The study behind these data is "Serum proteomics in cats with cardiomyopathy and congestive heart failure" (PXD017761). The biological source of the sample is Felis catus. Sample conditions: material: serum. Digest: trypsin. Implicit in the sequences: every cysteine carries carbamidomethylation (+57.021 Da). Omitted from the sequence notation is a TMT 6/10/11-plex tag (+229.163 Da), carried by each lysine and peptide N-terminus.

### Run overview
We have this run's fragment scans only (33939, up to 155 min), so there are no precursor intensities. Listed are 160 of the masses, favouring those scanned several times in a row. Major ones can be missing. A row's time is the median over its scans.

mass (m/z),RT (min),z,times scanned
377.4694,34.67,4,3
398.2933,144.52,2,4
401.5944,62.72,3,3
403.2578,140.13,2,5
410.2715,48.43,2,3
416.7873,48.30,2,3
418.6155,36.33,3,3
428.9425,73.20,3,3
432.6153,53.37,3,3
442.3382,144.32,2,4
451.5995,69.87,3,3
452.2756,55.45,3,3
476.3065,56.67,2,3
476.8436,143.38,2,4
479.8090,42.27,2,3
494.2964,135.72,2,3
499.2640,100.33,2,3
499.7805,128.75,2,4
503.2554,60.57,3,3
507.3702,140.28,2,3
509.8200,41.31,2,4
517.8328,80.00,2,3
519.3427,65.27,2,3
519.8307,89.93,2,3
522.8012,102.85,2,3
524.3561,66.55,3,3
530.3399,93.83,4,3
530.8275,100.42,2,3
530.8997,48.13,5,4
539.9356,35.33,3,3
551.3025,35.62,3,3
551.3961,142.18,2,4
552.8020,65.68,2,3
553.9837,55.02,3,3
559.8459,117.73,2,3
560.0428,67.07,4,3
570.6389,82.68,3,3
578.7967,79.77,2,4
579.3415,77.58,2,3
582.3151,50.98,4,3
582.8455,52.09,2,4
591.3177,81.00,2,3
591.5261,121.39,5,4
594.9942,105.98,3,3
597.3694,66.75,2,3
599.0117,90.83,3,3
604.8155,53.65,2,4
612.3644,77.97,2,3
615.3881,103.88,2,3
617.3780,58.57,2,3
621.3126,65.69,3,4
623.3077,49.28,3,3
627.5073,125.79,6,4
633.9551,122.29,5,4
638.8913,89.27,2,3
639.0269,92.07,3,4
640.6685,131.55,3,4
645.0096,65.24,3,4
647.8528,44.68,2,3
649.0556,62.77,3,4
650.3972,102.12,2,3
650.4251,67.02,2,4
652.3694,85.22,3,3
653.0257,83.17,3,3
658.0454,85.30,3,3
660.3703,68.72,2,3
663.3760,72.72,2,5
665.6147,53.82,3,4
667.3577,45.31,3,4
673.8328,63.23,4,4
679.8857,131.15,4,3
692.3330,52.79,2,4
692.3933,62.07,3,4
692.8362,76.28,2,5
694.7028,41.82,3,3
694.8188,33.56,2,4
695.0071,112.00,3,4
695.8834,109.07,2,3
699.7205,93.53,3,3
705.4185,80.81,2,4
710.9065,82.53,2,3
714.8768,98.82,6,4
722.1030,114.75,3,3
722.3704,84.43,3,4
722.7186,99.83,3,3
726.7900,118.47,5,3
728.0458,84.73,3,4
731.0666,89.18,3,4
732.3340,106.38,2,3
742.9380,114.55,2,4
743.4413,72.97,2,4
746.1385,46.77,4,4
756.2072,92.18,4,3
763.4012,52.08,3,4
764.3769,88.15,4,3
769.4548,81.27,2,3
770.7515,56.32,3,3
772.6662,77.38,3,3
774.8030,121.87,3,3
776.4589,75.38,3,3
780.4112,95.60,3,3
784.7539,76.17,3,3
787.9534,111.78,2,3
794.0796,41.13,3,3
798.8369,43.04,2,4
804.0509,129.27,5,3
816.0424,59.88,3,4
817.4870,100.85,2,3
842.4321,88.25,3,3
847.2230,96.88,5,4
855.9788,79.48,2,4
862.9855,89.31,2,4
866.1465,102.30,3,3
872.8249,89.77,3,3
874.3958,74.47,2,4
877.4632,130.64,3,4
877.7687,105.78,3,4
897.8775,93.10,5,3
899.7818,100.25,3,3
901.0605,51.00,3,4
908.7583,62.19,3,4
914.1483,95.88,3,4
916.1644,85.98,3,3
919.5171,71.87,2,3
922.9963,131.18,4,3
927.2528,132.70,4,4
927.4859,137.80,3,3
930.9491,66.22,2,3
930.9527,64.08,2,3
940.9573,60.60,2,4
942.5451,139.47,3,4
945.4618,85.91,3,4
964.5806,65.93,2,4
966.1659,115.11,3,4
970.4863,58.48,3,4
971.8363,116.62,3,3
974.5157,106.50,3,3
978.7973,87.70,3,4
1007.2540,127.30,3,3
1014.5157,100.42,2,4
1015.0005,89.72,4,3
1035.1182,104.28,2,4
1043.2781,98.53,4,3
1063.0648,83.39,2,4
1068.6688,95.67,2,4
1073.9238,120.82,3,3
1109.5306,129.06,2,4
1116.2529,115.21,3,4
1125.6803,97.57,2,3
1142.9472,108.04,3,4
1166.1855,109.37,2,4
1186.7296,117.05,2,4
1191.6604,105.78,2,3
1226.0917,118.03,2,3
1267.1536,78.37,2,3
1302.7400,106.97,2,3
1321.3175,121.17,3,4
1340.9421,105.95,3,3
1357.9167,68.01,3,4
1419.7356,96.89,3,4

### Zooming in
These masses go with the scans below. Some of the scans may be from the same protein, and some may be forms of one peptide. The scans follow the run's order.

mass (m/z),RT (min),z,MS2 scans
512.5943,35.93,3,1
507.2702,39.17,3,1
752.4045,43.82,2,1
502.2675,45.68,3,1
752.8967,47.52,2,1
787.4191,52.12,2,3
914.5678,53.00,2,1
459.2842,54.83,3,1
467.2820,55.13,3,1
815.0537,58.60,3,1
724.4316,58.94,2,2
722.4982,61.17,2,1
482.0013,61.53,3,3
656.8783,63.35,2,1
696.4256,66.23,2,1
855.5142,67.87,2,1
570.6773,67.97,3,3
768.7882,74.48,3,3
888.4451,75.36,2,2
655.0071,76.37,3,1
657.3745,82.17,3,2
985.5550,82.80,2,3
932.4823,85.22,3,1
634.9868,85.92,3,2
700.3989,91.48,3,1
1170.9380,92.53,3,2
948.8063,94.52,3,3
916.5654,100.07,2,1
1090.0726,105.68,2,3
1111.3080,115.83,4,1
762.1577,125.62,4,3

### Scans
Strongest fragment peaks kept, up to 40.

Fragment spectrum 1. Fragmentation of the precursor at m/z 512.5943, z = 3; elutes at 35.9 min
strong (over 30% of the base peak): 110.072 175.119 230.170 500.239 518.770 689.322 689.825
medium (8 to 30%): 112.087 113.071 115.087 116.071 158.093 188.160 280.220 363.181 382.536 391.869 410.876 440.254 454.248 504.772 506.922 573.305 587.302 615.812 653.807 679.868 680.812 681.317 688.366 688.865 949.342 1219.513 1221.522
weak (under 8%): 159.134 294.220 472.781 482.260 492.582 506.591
Peak labels:
175.119  y1 +R
363.181  y3 +GM
500.239  y4 +H
949.342  y7 +CCE
294.220  b1^2 +K
454.248  b3^2 +CC
518.770  b4^2 +E
587.302  b5^2 +H
615.812  b6^2 +G
158.093  y1-NH3
506.591  parent-H2O^3
506.922  parent-NH3^3
110.072  H immonium
112.087  R-NH3 immonium
230.170  whole tag
Suggested sequence: KCCEHGMR
ID confidence: 99%
Source protein: Complement C3 (C3, A0ABI8ASN1)

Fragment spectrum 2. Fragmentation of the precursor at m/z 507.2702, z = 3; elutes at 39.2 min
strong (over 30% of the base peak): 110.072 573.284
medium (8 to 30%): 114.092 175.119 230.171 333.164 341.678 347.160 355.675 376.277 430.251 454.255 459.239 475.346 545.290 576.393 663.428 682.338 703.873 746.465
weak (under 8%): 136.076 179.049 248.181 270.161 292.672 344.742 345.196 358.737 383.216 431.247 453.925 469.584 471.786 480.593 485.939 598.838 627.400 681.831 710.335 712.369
Peak labels:
376.277  y1 +K
475.346  y2 +V
576.393  y3 +T
663.428  y4 +S
345.196  b1 +D
459.239  b2 +N
573.284  b3 +N
710.335  b4 +H
355.675  b4^2
746.465  y5-CH4SO
347.160  b4-NH3^2
431.247  a2
545.290  a3
485.939  parent-CH4SO^3
110.072  H immonium
230.171  whole tag
Suggested sequence: DNNHM[+15.9949]STVK
ID confidence: 99%
Source protein: Complement C3 (C3, A0ABI8ASN1)

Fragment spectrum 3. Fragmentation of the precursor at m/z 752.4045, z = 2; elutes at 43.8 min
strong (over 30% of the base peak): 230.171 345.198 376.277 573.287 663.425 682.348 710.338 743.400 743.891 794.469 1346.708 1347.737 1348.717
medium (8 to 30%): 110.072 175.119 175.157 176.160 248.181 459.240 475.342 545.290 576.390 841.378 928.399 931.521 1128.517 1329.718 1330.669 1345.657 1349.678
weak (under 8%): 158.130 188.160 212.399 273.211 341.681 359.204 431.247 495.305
Compared with scan 2, the neutral mass is about 15.99 Da lighter. Shared peaks include scan 2's b1, b2, b3, b4, y1, y2, y3 and y4.
Peak labels:
376.277  y1 +K
475.342  y2 +V
576.390  y3 +T
663.425  y4 +S
794.469  y5 +M
931.521  y6 +H
345.198  b1 +D
459.240  b2 +N
573.287  b3 +N
710.338  b4 +H
841.378  b5 +M
928.399  b6 +S
1128.517  b8 +TV
431.247  a2
545.290  a3
682.348  a4
743.400  parent-H2O^2
743.891  parent-NH3^2
110.072  H immonium
230.171  whole tag
Suggested sequence: DNNHMSTVK
ID confidence: 99%
Source protein: Complement C3 (C3, A0ABI8ASN1)

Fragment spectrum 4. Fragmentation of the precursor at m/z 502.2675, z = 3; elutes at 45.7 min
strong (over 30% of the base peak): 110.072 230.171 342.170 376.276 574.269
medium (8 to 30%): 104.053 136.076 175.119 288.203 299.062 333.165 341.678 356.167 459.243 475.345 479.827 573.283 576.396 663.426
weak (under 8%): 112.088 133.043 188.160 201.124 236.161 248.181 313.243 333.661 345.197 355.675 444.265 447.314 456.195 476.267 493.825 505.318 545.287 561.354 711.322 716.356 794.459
Relative to scan 3, the neutral mass is about 0.99 Da heavier. Shared peaks include scan 3's b1, b2, y1, y2, y3, y4 and y5. Shifted by that mass: that scan's b3 to 574.269, b4 to 711.322.
Peak labels:
376.276  y1 +K
475.345  y2 +V
576.396  y3 +T
663.426  y4 +S
794.459  y5 +M
345.197  b1 +D
459.243  b2 +N
574.269  b3 +N[+0.9840]
711.322  b4 +H
356.167  b4^2
456.195  b6-H2O^2
201.124  internal TV
104.053  M immonium
110.072  H immonium
230.171  whole tag
Suggested sequence: DNN[+0.9840]HMSTVK
ID confidence: 95%
Source protein: Complement C3 (C3, A0ABI8ASN1)

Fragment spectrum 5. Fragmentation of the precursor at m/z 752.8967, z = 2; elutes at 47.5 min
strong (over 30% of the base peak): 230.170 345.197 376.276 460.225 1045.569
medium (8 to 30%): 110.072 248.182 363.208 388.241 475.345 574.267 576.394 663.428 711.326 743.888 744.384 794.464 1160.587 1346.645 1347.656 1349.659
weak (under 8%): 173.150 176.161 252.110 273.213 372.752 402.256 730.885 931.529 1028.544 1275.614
The same neutral mass as scan 4, in a different charge state, but 2 min later. A modification may sit on another residue here, which would move the fragments between the two sites. Recurring here: that scan's b1, b3, b4, y1, y2, y3, y4 and y5.
Peak labels:
376.276  y1 +K
475.345  y2 +V
576.394  y3 +T
663.428  y4 +S
794.464  y5 +M
931.529  y6 +H
1045.569  y7 +N
1160.587  y8 +N[+0.9840]
345.197  b1 +D
460.225  b2 +N[+0.9840]
574.267  b3 +N
711.326  b4 +H
1028.544  y7-NH3
743.888  parent-H2O^2
744.384  parent-NH3^2
252.110  internal NH
110.072  H immonium
230.170  whole tag
Suggested sequence: DN[+0.9840]NHMSTVK
ID confidence: 99%
Source protein: Complement C3 (C3, A0ABI8ASN1)

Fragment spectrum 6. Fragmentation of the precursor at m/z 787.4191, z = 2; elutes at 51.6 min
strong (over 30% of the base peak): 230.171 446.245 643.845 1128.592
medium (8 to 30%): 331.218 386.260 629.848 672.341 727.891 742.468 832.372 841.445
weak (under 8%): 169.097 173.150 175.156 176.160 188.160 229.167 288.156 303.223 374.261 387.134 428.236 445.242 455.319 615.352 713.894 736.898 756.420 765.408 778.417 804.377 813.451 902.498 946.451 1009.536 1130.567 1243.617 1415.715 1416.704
Peak labels:
288.156  y3 +PAT
742.468  y5 +PK
902.498  y6 +C
1128.592  y8 +PE
1243.617  y9 +D
331.218  b1 +T
446.245  b2 +D
672.341  b4 +PE
832.372  b5 +C
643.845  b7^2 +PK
727.891  b9^2 +PA
428.236  b2-H2O
303.223  a1
804.377  a5
778.417  parent-H2O^2
169.097  internal PA
387.134  internal PEC
455.319  internal PK
615.352  internal CPK
841.445  internal PECPK
230.171  whole tag
Suggested sequence: TDPECPKPAT
ID confidence: 99%
Source protein: Complement C3 (C3, A0ABI8ASN1)

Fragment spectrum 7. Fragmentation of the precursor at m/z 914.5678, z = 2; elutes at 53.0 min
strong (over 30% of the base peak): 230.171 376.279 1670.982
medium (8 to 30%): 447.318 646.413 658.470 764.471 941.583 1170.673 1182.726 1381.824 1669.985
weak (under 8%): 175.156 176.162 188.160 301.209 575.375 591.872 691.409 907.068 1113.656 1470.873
Peak labels:
376.279  y1 +K
447.318  y2 +A
575.375  y3 +Q
646.413  y4 +A
1113.656  y8
1170.673  y9 +G
764.471  y10^2 +K
301.209  b1 +A
658.470  b2 +K
941.583  b5 +GPE
1182.726  b7 +LQ
591.872  b7^2
1381.824  b9 +AQ
691.409  b9^2
230.171  whole tag
Suggested sequence: AKGPELQAQAK
ID confidence: 99%
Source protein: Apolipoprotein A-II (APOA2, A0ABI7XX38)

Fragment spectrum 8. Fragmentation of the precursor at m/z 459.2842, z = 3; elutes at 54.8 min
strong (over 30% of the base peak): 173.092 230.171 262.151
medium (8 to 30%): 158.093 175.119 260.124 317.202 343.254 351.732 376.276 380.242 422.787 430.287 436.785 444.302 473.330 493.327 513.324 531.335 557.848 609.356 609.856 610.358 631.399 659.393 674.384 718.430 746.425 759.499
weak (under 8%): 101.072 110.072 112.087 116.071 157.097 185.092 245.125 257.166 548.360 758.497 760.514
Peak labels:
175.119  y1 +R
262.151  y2 +S
674.384  y6
351.732  b2^2 +KD
380.242  b3^2 +G
436.785  b4^2 +I
493.327  b5^2 +L
557.848  b6^2 +E
158.093  y1-NH3
245.125  y2-NH3
112.087  R-NH3 immonium
230.171  whole tag
Suggested sequence: KDGILESR
ID confidence: 99%
Source protein: Complement C3 (C3, A0ABI8ASN1)

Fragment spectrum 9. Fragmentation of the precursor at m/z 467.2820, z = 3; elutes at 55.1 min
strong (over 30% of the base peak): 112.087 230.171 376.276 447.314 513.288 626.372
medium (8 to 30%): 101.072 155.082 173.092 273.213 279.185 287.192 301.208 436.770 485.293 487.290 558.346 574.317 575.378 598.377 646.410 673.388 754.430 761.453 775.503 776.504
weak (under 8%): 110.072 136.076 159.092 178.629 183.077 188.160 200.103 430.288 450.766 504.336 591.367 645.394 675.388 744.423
Against scan 7, this peptide measures about 428.30 Da lighter. Recurring here: that scan's y1, y2, y3 and y4. Moved by the same mass: that scan's b5 to 513.288 (b3 here), b7 to 754.430 (b5 here).
Peak labels:
376.276  y1 +K
447.314  y2 +A
575.378  y3 +Q
646.410  y4 +A
287.192  b1 +G
513.288  b3 +PE
626.372  b4 +L
754.430  b5 +Q
430.288  y2-NH3
558.346  y3-NH3
485.293  a3
598.377  a4
200.103  internal QA
101.072  Q immonium
230.171  whole tag
Suggested sequence: GPELQAQAK
ID confidence: 99%
Source protein: Apolipoprotein A-II (APOA2, A0ABI7XX38)

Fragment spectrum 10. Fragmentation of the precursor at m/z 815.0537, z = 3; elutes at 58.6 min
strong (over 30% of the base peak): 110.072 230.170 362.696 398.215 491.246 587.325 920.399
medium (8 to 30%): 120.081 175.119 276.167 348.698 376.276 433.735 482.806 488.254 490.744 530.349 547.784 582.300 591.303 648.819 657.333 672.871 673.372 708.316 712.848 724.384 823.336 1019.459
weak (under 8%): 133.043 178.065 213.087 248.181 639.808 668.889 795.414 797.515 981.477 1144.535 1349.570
Peak labels:
175.119  y1 +R
276.167  y2 +T
708.316  y6
823.336  y7 +D
920.399  y8 +P
1019.459  y9 +V
1349.570  y12 +SDQ
488.254  b2 +EE
587.325  b3 +V
724.384  b4 +H
362.696  b4^2
795.414  b5 +A
398.215  b5^2
433.735  b6^2 +A
981.477  b7 +D
491.246  b7^2
547.784  b8^2 +L
591.303  b9^2 +S
648.819  b10^2 +D
712.848  b11^2 +Q
582.300  b9-H2O^2
639.808  b10-H2O^2
213.087  internal PD
110.072  H immonium
230.170  whole tag
Suggested sequence: EEVHAADLSDQVPDTDSETR
ID confidence: 99%
Source protein: Complement C3 (C3, A0ABI8ASN1)

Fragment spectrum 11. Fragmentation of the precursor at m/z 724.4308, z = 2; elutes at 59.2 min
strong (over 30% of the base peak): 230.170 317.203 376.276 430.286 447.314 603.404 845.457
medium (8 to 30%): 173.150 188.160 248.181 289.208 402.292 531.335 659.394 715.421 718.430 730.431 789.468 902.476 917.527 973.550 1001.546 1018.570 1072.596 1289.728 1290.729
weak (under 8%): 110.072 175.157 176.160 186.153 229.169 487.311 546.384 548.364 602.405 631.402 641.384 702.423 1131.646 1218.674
Peak labels:
376.276  y1 +K
447.314  y2 +A
546.384  y3 +V
603.404  y4 +G
718.430  y5 +D
789.468  y6 +A
917.527  y7 +Q
1018.570  y8 +T
317.203  b1 +S
430.286  b2 +L
531.335  b3 +T
659.394  b4 +Q
730.431  b5 +A
845.457  b6 +D
902.476  b7 +G
1001.546  b8 +V
641.384  b4-H2O
289.208  a1
402.292  a2
631.402  a4
973.550  a8
715.421  parent-H2O^2
230.170  whole tag
Suggested sequence: SLTQADGVAK
ID confidence: 99%
Source protein: Complement C3 (C3, A0ABI8ASN1)

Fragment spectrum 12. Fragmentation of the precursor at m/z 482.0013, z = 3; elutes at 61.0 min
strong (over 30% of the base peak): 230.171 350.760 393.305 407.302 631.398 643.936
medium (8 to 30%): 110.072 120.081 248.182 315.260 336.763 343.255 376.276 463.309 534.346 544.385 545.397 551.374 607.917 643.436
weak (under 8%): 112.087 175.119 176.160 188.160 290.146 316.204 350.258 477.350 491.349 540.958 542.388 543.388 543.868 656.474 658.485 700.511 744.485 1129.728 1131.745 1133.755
Peak labels:
376.276  y1 +K
463.309  y2 +S
534.346  y3 +A
631.398  y4 +P
316.204  y4^2
744.485  y5 +I
551.374  y6^2 +K
343.255  b1 +I
700.511  b2 +K
350.760  b2^2
407.302  b3^2 +I
491.349  b5^2 +PA
315.260  a1
230.171  whole tag
Suggested sequence: IKIPASK
ID confidence: 99%
Source protein: Complement C3 (C3, A0ABI8ASN1)

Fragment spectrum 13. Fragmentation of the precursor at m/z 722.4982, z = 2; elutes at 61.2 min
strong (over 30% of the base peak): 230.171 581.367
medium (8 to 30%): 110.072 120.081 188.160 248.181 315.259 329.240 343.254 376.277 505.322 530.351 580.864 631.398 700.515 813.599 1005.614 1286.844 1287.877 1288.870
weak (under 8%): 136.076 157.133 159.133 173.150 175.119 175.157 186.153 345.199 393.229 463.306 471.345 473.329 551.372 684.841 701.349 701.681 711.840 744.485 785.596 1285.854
The same neutral mass as scan 12, in a different charge state and at about the same time. Shared peaks include scan 12's b1, b2, y1, y2, y4, y5 and y6^2.
Peak labels:
376.277  y1 +K
463.306  y2 +S
631.398  y4 +PA
744.485  y5 +I
551.372  y6^2 +K
343.254  b1 +I
700.515  b2 +K
813.599  b3 +I
315.259  a1
785.596  a3
230.171  whole tag
Suggested sequence: IKIPASK
ID confidence: 95%
Source protein: Complement C3 (C3, A0ABI8ASN1)

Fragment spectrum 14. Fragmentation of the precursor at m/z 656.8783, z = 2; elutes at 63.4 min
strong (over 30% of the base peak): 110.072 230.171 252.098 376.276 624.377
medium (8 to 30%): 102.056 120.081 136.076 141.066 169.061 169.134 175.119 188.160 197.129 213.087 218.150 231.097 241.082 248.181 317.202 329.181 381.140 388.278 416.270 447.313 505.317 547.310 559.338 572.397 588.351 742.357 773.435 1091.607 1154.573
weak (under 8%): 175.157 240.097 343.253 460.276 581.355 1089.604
Peak labels:
376.276  y1 +K
505.317  y2 +E
317.202  b1 +S
416.270  b2 +V
547.310  b3 +M
588.351  y3-CH4SO
388.278  a2
624.377  parent-CH4SO^2
102.056  E immonium
230.171  whole tag
Suggested sequence: SVMLM[+15.9949]EK with an M+1 precursor
ID confidence: 65%
Source protein: Complement C3 (C3, A0ABI8ASN1), if the peptide is right

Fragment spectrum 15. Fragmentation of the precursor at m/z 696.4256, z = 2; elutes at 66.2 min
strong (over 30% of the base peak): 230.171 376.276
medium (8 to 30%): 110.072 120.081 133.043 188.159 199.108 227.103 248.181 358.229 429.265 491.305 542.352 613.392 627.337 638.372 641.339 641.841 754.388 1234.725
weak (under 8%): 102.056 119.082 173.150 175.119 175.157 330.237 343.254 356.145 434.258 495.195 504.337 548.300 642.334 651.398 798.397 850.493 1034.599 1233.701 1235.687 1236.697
Peak labels:
376.276  y1 +K
504.337  y2 +Q
651.398  y3 +F
850.493  y5 +AQ
358.229  b1 +Q
429.265  b2 +A
542.352  b3 +L
613.392  b4 +A
330.237  a1
120.081  F immonium
230.171  whole tag
Suggested sequence: QALAQFQK
ID confidence: 99%
Source protein: a variant or close relative of Complement C3 (C3, A0ABI8ASN1)

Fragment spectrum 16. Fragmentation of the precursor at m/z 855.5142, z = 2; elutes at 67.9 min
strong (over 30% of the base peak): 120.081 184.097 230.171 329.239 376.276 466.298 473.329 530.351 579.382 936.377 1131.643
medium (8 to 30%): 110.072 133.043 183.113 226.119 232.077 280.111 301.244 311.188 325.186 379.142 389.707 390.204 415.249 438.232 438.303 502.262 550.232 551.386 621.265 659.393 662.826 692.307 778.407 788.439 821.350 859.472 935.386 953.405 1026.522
Peak labels:
376.276  y1 +K
1131.643  y8
329.239  b1 +V
466.298  b2 +H
579.382  b3 +L
301.244  a1
438.303  a2
551.386  a3
110.072  H immonium
230.171  whole tag
Suggested sequence: VHLPGQQMTLK
ID confidence: 90%
Source protein: Complement C3 (C3, A0ABI8ASN1)

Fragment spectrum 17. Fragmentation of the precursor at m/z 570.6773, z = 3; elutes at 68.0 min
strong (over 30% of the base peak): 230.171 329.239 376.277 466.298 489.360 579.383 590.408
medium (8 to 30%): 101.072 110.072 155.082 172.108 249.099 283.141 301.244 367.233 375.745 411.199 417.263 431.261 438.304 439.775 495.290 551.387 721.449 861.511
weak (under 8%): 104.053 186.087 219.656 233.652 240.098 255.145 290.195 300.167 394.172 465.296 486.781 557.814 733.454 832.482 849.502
The same neutral mass as scan 16, at another charge and at about the same time. The peaks in common include scan 16's b1, b2, b3 and y1.
Peak labels:
376.277  y1 +K
489.360  y2 +L
590.408  y3 +T
721.449  y4 +M
849.502  y5 +Q
329.239  b1 +V
466.298  b2 +H
233.652  b2^2
579.383  b3 +L
290.195  b3^2
733.454  b5 +PG
367.233  b5^2
861.511  b6 +Q
431.261  b6^2
495.290  b7^2 +Q
832.482  y5-NH3
557.814  y8-NH3^2
486.781  b7-NH3^2
301.244  a1
438.304  a2
551.387  a3
155.082  internal PG
186.087  internal GQ
283.141  internal PGQ
411.199  internal PGQQ
101.072  Q immonium
104.053  M immonium
110.072  H immonium
230.171  whole tag
Suggested sequence: VHLPGQQMTLK
ID confidence: 99%
Source protein: Complement C3 (C3, A0ABI8ASN1)

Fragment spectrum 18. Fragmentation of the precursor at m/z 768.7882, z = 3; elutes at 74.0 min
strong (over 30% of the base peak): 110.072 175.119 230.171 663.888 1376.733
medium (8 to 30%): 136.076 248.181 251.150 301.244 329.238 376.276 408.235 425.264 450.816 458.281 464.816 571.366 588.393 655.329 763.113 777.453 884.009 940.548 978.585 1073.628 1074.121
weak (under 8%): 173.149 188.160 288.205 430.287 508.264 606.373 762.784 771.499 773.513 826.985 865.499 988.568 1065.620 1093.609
Peak labels:
175.119  y1 +R
288.205  y2 +L
425.264  y3 +H
865.499  y7
978.585  y8 +L
1093.609  y9 +D
1376.733  y12 +PGE
988.568  y15^2 +ELK
329.238  b1 +V
458.281  b2 +E
571.366  b3 +L
464.816  b4^2 +K
606.373  b7^2 +PGE
663.888  b8^2 +D
777.453  b10^2 +LN
826.985  b11^2 +V
884.009  b12^2 +N
940.548  b13^2 +I
1065.620  b15^2 +HL
408.235  y3-NH3
301.244  a1
430.287  a2
762.784  parent-H2O^3
763.113  parent-NH3^3
251.150  internal IH
110.072  H immonium
230.171  whole tag
Suggested sequence: VELKPGEDLNVNIHLR
ID confidence: 99%
Source protein: Complement C3 (C3, A0ABI8ASN1)

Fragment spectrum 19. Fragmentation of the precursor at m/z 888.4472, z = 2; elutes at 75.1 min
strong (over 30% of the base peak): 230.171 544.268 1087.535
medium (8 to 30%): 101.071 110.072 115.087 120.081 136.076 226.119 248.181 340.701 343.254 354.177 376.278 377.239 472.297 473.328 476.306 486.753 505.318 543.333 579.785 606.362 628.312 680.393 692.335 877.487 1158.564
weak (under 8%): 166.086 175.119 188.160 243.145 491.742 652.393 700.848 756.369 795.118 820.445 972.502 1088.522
Peak labels:
166.086  y1 +F
343.254  b1 +I
472.297  b2 +E
543.333  b3 +A
680.393  b4 +H
972.502  b6 +YE
486.753  b6^2
1087.535  b7 +D
544.268  b7^2
1158.564  b8 +A
579.785  b8^2
628.312  b9^2 +P
692.335  b10^2 +Q
756.369  b11^2 +Q
226.119  internal PQ
354.177  internal PQQ
101.071  Q immonium
110.072  H immonium
120.081  F immonium
136.076  Y immonium
230.171  whole tag
Suggested sequence: IEAHYEDAPQQVF
ID confidence: 99%
Source protein: Complement C3 (C3, A0ABI8ASN1)

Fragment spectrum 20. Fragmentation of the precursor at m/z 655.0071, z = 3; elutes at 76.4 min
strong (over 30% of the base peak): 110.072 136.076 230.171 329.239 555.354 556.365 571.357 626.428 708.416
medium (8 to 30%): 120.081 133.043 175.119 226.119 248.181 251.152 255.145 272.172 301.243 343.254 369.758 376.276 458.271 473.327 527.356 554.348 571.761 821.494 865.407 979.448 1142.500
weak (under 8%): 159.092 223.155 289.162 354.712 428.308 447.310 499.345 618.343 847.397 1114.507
Peak labels:
175.119  y1 +R
272.172  y2 +P
458.271  y4 +SV
571.357  y5 +L
708.416  y6 +H
354.712  y6^2
821.494  y7 +L
343.254  b1 +I
618.343  b4 +MGS
865.407  b6 +CS
979.448  b7 +N
1142.500  b8 +Y
255.145  y2-NH3
847.397  b6-H2O
110.072  H immonium
133.043  C(cam) immonium
136.076  Y immonium
230.171  whole tag
Suggested sequence: IMGSCSNYLHLSVPR
ID confidence: 99%
Source protein: Complement C3 (C3, A0ABI8ASN1)

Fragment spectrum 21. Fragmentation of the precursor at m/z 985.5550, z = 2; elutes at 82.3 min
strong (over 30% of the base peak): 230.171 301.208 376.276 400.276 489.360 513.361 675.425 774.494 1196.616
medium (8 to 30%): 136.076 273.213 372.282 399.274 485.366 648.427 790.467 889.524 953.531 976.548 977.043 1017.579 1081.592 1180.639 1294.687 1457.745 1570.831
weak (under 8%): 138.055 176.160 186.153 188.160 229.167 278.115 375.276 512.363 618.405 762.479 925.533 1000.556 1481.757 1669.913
Peak labels:
376.276  y1 +K
489.360  y2 +L
618.405  y3 +E
675.425  y4 +G
774.494  y5 +V
889.524  y6 +D
1017.579  y7 +Q
1180.639  y8 +Y
1294.687  y9 +N
1457.745  y10 +Y
1570.831  y11 +L
1669.913  y12 +V
301.208  b1 +A
400.276  b2 +V
513.361  b3 +L
790.467  b5 +YN
953.531  b6 +Y
1081.592  b7 +Q
1196.616  b8 +D
1481.757  b11 +VGE
1000.556  y7-NH3
273.213  a1
372.282  a2
485.366  a3
925.533  a6
976.548  parent-H2O^2
977.043  parent-NH3^2
278.115  internal YN
136.076  Y immonium
230.171  whole tag
Suggested sequence: AVLYNYQDVGELK
ID confidence: 99%
Source protein: Complement C3 (C3, A0ABI8ASN1)

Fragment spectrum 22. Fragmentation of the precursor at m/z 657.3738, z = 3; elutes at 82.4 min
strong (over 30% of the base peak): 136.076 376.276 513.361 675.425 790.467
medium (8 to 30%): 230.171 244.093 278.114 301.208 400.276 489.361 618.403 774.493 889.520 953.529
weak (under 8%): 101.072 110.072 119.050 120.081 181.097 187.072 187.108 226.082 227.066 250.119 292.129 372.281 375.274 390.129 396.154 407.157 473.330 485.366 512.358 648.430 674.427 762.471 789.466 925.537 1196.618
The same neutral mass as scan 21, in a different charge state and at about the same time. Recurring here: that scan's b6, b8, y1, y2, y3, y4, y5 and y6.
Peak labels:
376.276  y1 +K
489.361  y2 +L
618.403  y3 +E
675.425  y4 +G
774.493  y5 +V
889.520  y6 +D
301.208  b1 +A
400.276  b2 +V
513.361  b3 +L
790.467  b5 +YN
953.529  b6 +Y
1196.618  b8 +QD
372.281  a2
485.366  a3
762.471  a5
925.537  a6
187.072  internal GE
244.093  internal QD
250.119  internal YN-CO
278.114  internal YN
292.129  internal YQ
407.157  internal YQD
101.072  Q immonium
136.076  Y immonium
230.171  whole tag
Suggested sequence: AVLYNYQDVGELK
ID confidence: 99%
Source protein: Complement C3 (C3, A0ABI8ASN1)

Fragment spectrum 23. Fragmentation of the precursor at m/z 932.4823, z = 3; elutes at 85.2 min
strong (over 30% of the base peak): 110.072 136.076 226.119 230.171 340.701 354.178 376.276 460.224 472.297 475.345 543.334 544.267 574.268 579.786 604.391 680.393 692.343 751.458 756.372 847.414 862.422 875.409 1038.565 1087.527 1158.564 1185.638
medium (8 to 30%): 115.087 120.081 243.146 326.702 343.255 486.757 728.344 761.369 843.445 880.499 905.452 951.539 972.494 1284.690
Compared with scan 19, this peptide measures about 1019.55 Da heavier. Recurring here: that scan's b6, b6^2, b7, b7^2, b8, b8^2, b10^2 and b11^2. Shifted by that mass: that scan's y1 to 1185.638 (y8 here).
Peak labels:
376.276  y1 +K
475.345  y2 +V
604.391  y3 +E
751.458  y4 +F
880.499  y5 +E
951.539  y6 +A
1038.565  y7 +S
1185.638  y8 +F
343.255  b1 +I
472.297  b2 +E
543.334  b3 +A
680.393  b4 +H
340.701  b4^2
972.494  b6 +YE
486.757  b6^2
1087.527  b7 +D
544.267  b7^2
1158.564  b8 +A
579.786  b8^2
692.343  b10^2 +PQ
756.372  b11^2 +Q
226.119  internal PQ
354.178  internal PQQ
110.072  H immonium
120.081  F immonium
136.076  Y immonium
230.171  whole tag
Suggested sequence: IEAHYEDAPQQVFSAEFEVK
ID confidence: 99%
Source protein: Complement C3 (C3, A0ABI8ASN1)

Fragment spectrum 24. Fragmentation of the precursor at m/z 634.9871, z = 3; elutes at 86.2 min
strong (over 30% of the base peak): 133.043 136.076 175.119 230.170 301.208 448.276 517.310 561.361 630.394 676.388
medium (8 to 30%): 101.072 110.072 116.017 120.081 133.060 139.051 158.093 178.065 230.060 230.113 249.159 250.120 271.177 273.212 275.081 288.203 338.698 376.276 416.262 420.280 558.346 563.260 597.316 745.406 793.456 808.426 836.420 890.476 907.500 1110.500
Peak labels:
175.119  y1 +R
288.203  y2 +L
416.262  y3 +Q
517.310  y4 +T
630.394  y5 +I
793.456  y6 +Y
907.500  y7 +N
301.208  b1 +A
448.276  b2 +F
561.361  b3 +L
676.388  b4 +D
836.420  b5 +C
1110.500  b7 +CN
158.093  y1-NH3
271.177  y2-NH3
890.476  y7-NH3
273.212  a1
420.280  a2
808.426  a5
230.113  internal TQ
275.081  internal CN
101.072  Q immonium
120.081  F immonium
133.043  C(cam) immonium
136.076  Y immonium
230.170  whole tag
Suggested sequence: AFLDCCNYITQLR
ID confidence: 99%
Source protein: Complement C3 (C3, A0ABI8ASN1)

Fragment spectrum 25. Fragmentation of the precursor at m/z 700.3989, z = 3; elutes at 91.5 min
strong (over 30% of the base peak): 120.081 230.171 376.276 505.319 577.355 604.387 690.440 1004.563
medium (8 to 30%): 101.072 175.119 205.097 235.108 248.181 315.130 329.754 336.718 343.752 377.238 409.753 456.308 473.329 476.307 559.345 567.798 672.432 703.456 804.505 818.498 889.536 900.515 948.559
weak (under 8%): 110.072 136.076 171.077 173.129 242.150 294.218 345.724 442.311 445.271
Peak labels:
376.276  y1 +K
505.319  y2 +E
604.387  y3 +V
703.456  y4 +V
804.505  y5 +T
948.559  y7 +GS
377.238  b1 +F
476.307  b2 +V
577.355  b3 +T
690.440  b4 +I
818.498  b5 +Q
889.536  b6 +A
1004.563  b7 +D
559.345  b3-H2O
672.432  b4-H2O
205.097  internal FG
242.150  internal IQ
315.130  internal QAD
101.072  Q immonium
120.081  F immonium
230.171  whole tag
Suggested sequence: FVTIQADFGSTVVEK
ID confidence: 99%
Source protein: Complement C3 (C3, A0ABI8ASN1)

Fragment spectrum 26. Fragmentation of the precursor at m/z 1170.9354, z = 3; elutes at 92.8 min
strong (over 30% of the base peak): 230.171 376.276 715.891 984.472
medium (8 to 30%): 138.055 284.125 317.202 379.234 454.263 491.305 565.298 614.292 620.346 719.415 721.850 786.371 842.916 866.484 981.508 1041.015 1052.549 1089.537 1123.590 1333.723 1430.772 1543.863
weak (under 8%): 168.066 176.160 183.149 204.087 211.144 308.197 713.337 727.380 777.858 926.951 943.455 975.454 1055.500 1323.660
Peak labels:
376.276  y1 +K
491.305  y2 +D
620.346  y3 +E
719.415  y4 +V
866.484  y5 +F
981.508  y6 +D
1052.549  y7 +A
1123.590  y8 +A
1333.723  y10 +PL
1430.772  y11 +P
715.891  y11^2
1543.863  y12 +L
317.202  b1 +S
454.263  b2 +H
614.292  b3 +C
727.380  b4 +I
943.455  b6 +SE
721.850  b10^2
786.371  b11^2 +E
842.916  b12^2 +L
926.951  b14^2 +PA
984.472  b15^2 +D
1041.015  b16^2 +L
1089.537  b17^2 +P
713.337  b10-NH3^2
777.858  b11-NH3^2
183.149  internal LP-CO
211.144  internal LP
284.125  internal PAD
308.197  internal LPP
379.234  internal PPLA
565.298  internal PPLAAD
230.171  whole tag
Suggested sequence: SHCISEVERDELPADLPPLAADFVEDK
ID confidence: 75%

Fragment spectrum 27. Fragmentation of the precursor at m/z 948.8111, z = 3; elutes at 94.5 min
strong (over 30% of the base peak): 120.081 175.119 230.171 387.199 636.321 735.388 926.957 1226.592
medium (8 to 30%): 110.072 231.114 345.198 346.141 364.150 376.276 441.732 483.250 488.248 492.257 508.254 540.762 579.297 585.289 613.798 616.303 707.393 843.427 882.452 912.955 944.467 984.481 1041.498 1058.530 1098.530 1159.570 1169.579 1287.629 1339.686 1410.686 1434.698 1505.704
Peak labels:
175.119  y1 +R
387.199  y3 +PD
488.248  y4 +T
616.303  y5 +Q
843.427  y7 +NL
944.467  y8 +T
1058.530  y9 +N
1159.570  y10 +T
1287.629  y11 +Q
1434.698  y12 +F
345.198  b1 +D
508.254  b2 +Y
579.297  b3 +A
636.321  b4 +G
735.388  b5 +V
882.452  b6 +F
1098.530  b8 +TD
1169.579  b9 +A
1226.592  b10 +G
1339.686  b11 +L
1041.498  y9-NH3
707.393  a5
346.141  internal FTD-H2O
364.150  internal FTD
120.081  F immonium
230.171  whole tag
Suggested sequence: DYAGVFTDAGLAFQTNTNLQTPDR
ID confidence: 99%
Source protein: Complement C3 (C3, A0ABI8ASN1)

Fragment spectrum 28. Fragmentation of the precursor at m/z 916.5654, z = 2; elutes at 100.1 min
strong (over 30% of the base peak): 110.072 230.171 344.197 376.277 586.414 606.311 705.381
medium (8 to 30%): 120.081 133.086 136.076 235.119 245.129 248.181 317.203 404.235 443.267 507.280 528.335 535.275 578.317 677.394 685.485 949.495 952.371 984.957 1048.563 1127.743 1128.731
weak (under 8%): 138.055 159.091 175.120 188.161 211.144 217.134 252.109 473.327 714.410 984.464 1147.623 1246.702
Peak labels:
376.277  y1 +K
586.414  y3 +PL
685.485  y4 +V
1127.743  y8
317.203  b1 +S
404.235  b2 +S
535.275  b3 +M
606.311  b4 +A
705.381  b5 +V
949.495  b7 +PF
1048.563  b8 +V
1246.702  b10 +VV
507.280  a3
578.317  a4
211.144  internal PL
217.134  internal PF-CO
245.129  internal PF
344.197  internal VPF
443.267  internal VPFV
120.081  F immonium
230.171  whole tag
Suggested sequence: SSMAVPFVVVPLK
ID confidence: 99%
Source protein: Complement C3 (C3, A0ABI8ASN1)

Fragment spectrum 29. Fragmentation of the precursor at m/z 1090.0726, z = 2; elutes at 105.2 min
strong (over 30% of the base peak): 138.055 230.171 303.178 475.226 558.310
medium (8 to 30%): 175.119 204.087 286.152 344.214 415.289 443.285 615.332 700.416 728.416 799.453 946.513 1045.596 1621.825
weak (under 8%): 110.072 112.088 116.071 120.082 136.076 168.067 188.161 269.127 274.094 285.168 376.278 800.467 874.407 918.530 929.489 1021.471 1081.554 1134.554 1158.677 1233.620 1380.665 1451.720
Peak labels:
175.119  y1 +R
303.178  y2 +Q
475.226  y4 +GD
874.407  y8
1021.471  y9 +F
1134.554  y10 +I
1233.620  y11 +V
1451.720  y13 +AF
1621.825  y15 +GI
344.214  b1 +N
443.285  b2 +V
558.310  b3 +D
615.332  b4 +G
728.416  b5 +I
799.453  b6 +A
946.513  b7 +F
1045.596  b8 +V
1158.677  b9 +I
285.168  y2-H2O
286.152  y2-NH3
929.489  b7-NH3
415.289  a2
700.416  a5
918.530  a7
1081.554  parent-NH3^2
112.088  R-NH3 immonium
120.082  F immonium
230.171  whole tag
Suggested sequence: NVDGIAFVIFGVQDGDQR
ID confidence: 99%
Source protein: Complement C3 (C3, A0ABI8ASN1)

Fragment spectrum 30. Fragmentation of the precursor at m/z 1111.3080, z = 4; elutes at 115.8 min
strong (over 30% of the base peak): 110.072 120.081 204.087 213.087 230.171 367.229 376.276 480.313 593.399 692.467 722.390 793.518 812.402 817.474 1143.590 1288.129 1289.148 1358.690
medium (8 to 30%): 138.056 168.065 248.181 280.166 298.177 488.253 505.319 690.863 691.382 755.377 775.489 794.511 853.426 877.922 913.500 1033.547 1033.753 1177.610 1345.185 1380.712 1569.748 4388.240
Peak labels:
376.276  y1 +K
505.319  y2 +E
1177.610  y7
853.426  y11^2
1143.590  y17^2
367.229  b1 +H
480.313  b2 +L
593.399  b3 +I
692.467  b4 +V
793.518  b5 +T
1380.712  b11
690.863  b11^2
755.377  b12^2 +Q[+0.9840]
812.402  b13^2 +N
877.922  b14^2 +M
775.489  b5-H2O
280.166  internal VTP-H2O
298.177  internal VTP
110.072  H immonium
230.171  whole tag
Suggested sequence: HLIVTPSGCGEQ[+0.9840]NMIGMTPTVIAVHYLDQTEQWEK
ID confidence: 65%
Other possibilities: HLIVTPSGCGEQN[+0.9840]MIGMTPTVIAVHYLDQTEQWEK 25%
Positional isomers that this scan does not fully resolve.
Source protein: Complement C3 (C3, A0ABI8ASN1)

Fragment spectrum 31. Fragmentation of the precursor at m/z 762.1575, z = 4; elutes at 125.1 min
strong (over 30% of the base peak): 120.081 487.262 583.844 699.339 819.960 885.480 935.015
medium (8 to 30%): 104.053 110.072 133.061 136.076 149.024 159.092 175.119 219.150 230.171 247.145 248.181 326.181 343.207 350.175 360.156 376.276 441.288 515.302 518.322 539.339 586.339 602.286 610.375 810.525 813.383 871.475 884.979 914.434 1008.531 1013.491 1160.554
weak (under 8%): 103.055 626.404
Peak labels:
175.119  y1 +R
343.207  y3 +PA
487.262  y5 +GS
602.286  y6 +D
699.339  y7 +P
350.175  y7^2
813.383  y8 +N
914.434  y9 +T
1013.491  y10 +V
1160.554  y11 +F
441.288  b3^2 +FFK
518.322  b5^2 +PG
583.844  b6^2 +M
819.960  b10^2
326.181  y3-NH3
884.979  b11-NH3^2
219.150  internal VF-CO
247.145  internal VF
360.156  internal PFD
104.053  M immonium
120.081  F immonium
230.171  whole tag
885.480  b11-NH3^2 13C
Suggested sequence: FFKPGMPFDLM[+15.9949]VFVTNPDGSPAR with an M+1 precursor
ID confidence: 90%
Source protein: Complement C3 (C3, A0ABI8ASN1)

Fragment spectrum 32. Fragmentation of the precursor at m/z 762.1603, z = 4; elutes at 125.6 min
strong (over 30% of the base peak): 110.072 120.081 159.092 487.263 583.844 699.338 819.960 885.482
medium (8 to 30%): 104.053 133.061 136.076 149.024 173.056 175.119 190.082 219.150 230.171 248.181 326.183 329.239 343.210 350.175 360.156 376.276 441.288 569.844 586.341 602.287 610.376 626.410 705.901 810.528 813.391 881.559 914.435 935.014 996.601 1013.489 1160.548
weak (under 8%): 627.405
Peak labels:
175.119  y1 +R
343.210  y3 +PA
487.263  y5 +GS
602.287  y6 +D
699.338  y7 +P
350.175  y7^2
813.391  y8 +N
914.435  y9 +T
1013.489  y10 +V
1160.548  y11 +F
881.559  b3 +FFK
441.288  b3^2
583.844  b6^2 +PGM
705.901  b8^2 +PF
819.960  b10^2 +DL
326.183  y3-NH3
173.056  internal DG
360.156  internal PFD
104.053  M immonium
120.081  F immonium
230.171  whole tag
Suggested sequence: FFKPGMPFDLM[+15.9949]VFVTNPDGSPAR with an M+1 precursor
ID confidence: 90%
Source protein: Complement C3 (C3, A0ABI8ASN1)

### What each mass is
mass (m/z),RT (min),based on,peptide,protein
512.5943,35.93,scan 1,KCCEHGMR,Complement C3 (A0ABI8ASN1)
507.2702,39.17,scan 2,DNNHM[+15.9949]STVK,Complement C3 (A0ABI8ASN1)
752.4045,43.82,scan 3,DNNHMSTVK,Complement C3 (A0ABI8ASN1)
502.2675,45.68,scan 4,DNN[+0.9840]HMSTVK,Complement C3 (A0ABI8ASN1)
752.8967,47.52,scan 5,DN[+0.9840]NHMSTVK,Complement C3 (A0ABI8ASN1)
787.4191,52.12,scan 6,TDPECPKPAT,Complement C3 (A0ABI8ASN1)
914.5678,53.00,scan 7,AKGPELQAQAK,APOA2
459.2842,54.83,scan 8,KDGILESR,Complement C3 (A0ABI8ASN1)
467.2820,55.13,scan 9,GPELQAQAK,APOA2
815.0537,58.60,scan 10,EEVHAADLSDQVPDTDSETR,Complement C3 (A0ABI8ASN1)
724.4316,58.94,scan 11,SLTQADGVAK,Complement C3 (A0ABI8ASN1)
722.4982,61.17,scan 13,IKIPASK,Complement C3 (A0ABI8ASN1)
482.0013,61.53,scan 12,IKIPASK,Complement C3 (A0ABI8ASN1)
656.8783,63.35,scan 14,SVMLM[+15.9949]EK with an M+1 precursor (uncertain),"Complement C3 (A0ABI8ASN1), if the peptide is right"
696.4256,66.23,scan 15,QALAQFQK,a variant or close relative of Complement C3 (A0ABI8ASN1)
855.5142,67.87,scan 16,VHLPGQQMTLK,Complement C3 (A0ABI8ASN1)
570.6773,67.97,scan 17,VHLPGQQMTLK,Complement C3 (A0ABI8ASN1)
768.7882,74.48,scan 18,VELKPGEDLNVNIHLR,Complement C3 (A0ABI8ASN1)
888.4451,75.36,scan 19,IEAHYEDAPQQVF,Complement C3 (A0ABI8ASN1)
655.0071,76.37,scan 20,IMGSCSNYLHLSVPR,Complement C3 (A0ABI8ASN1)
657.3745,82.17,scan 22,AVLYNYQDVGELK,Complement C3 (A0ABI8ASN1)
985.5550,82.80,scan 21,AVLYNYQDVGELK,Complement C3 (A0ABI8ASN1)
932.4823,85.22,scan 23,IEAHYEDAPQQVFSAEFEVK,Complement C3 (A0ABI8ASN1)
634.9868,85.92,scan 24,AFLDCCNYITQLR,Complement C3 (A0ABI8ASN1)
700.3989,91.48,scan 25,FVTIQADFGSTVVEK,Complement C3 (A0ABI8ASN1)
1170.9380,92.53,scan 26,SHCISEVERDELPADLPPLAADFVEDK (uncertain),-
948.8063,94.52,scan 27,DYAGVFTDAGLAFQTNTNLQTPDR,Complement C3 (A0ABI8ASN1)
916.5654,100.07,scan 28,SSMAVPFVVVPLK,Complement C3 (A0ABI8ASN1)
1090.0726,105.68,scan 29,NVDGIAFVIFGVQDGDQR,Complement C3 (A0ABI8ASN1)
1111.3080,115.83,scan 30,HLIVTPSGCGEQ[+0.9840]NMIGMTPTVIAVHYLDQTEQWEK (site uncertain),Complement C3 (A0ABI8ASN1)
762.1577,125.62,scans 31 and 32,FFKPGMPFDLM[+15.9949]VFVTNPDGSPAR with an M+1 precursor,Complement C3 (A0ABI8ASN1)

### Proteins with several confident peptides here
- Scans 1, 2, 3, 4, 5, 6, 8, 10, 11, 12, 13, 15, 16, 17, 18, 19, 20, 21, 22, 23, 24, 25, 27, 28, 29, 30, 31 and 32: 21 peptides of Complement C3 (C3, A0ABI8ASN1) or of its close relatives. Scan 14 may belong here too.
- Scans 7 and 9: 2 peptides of Apolipoprotein A-II (APOA2, A0ABI7XX38). These scans cover residues 52-62 of its 82 residues.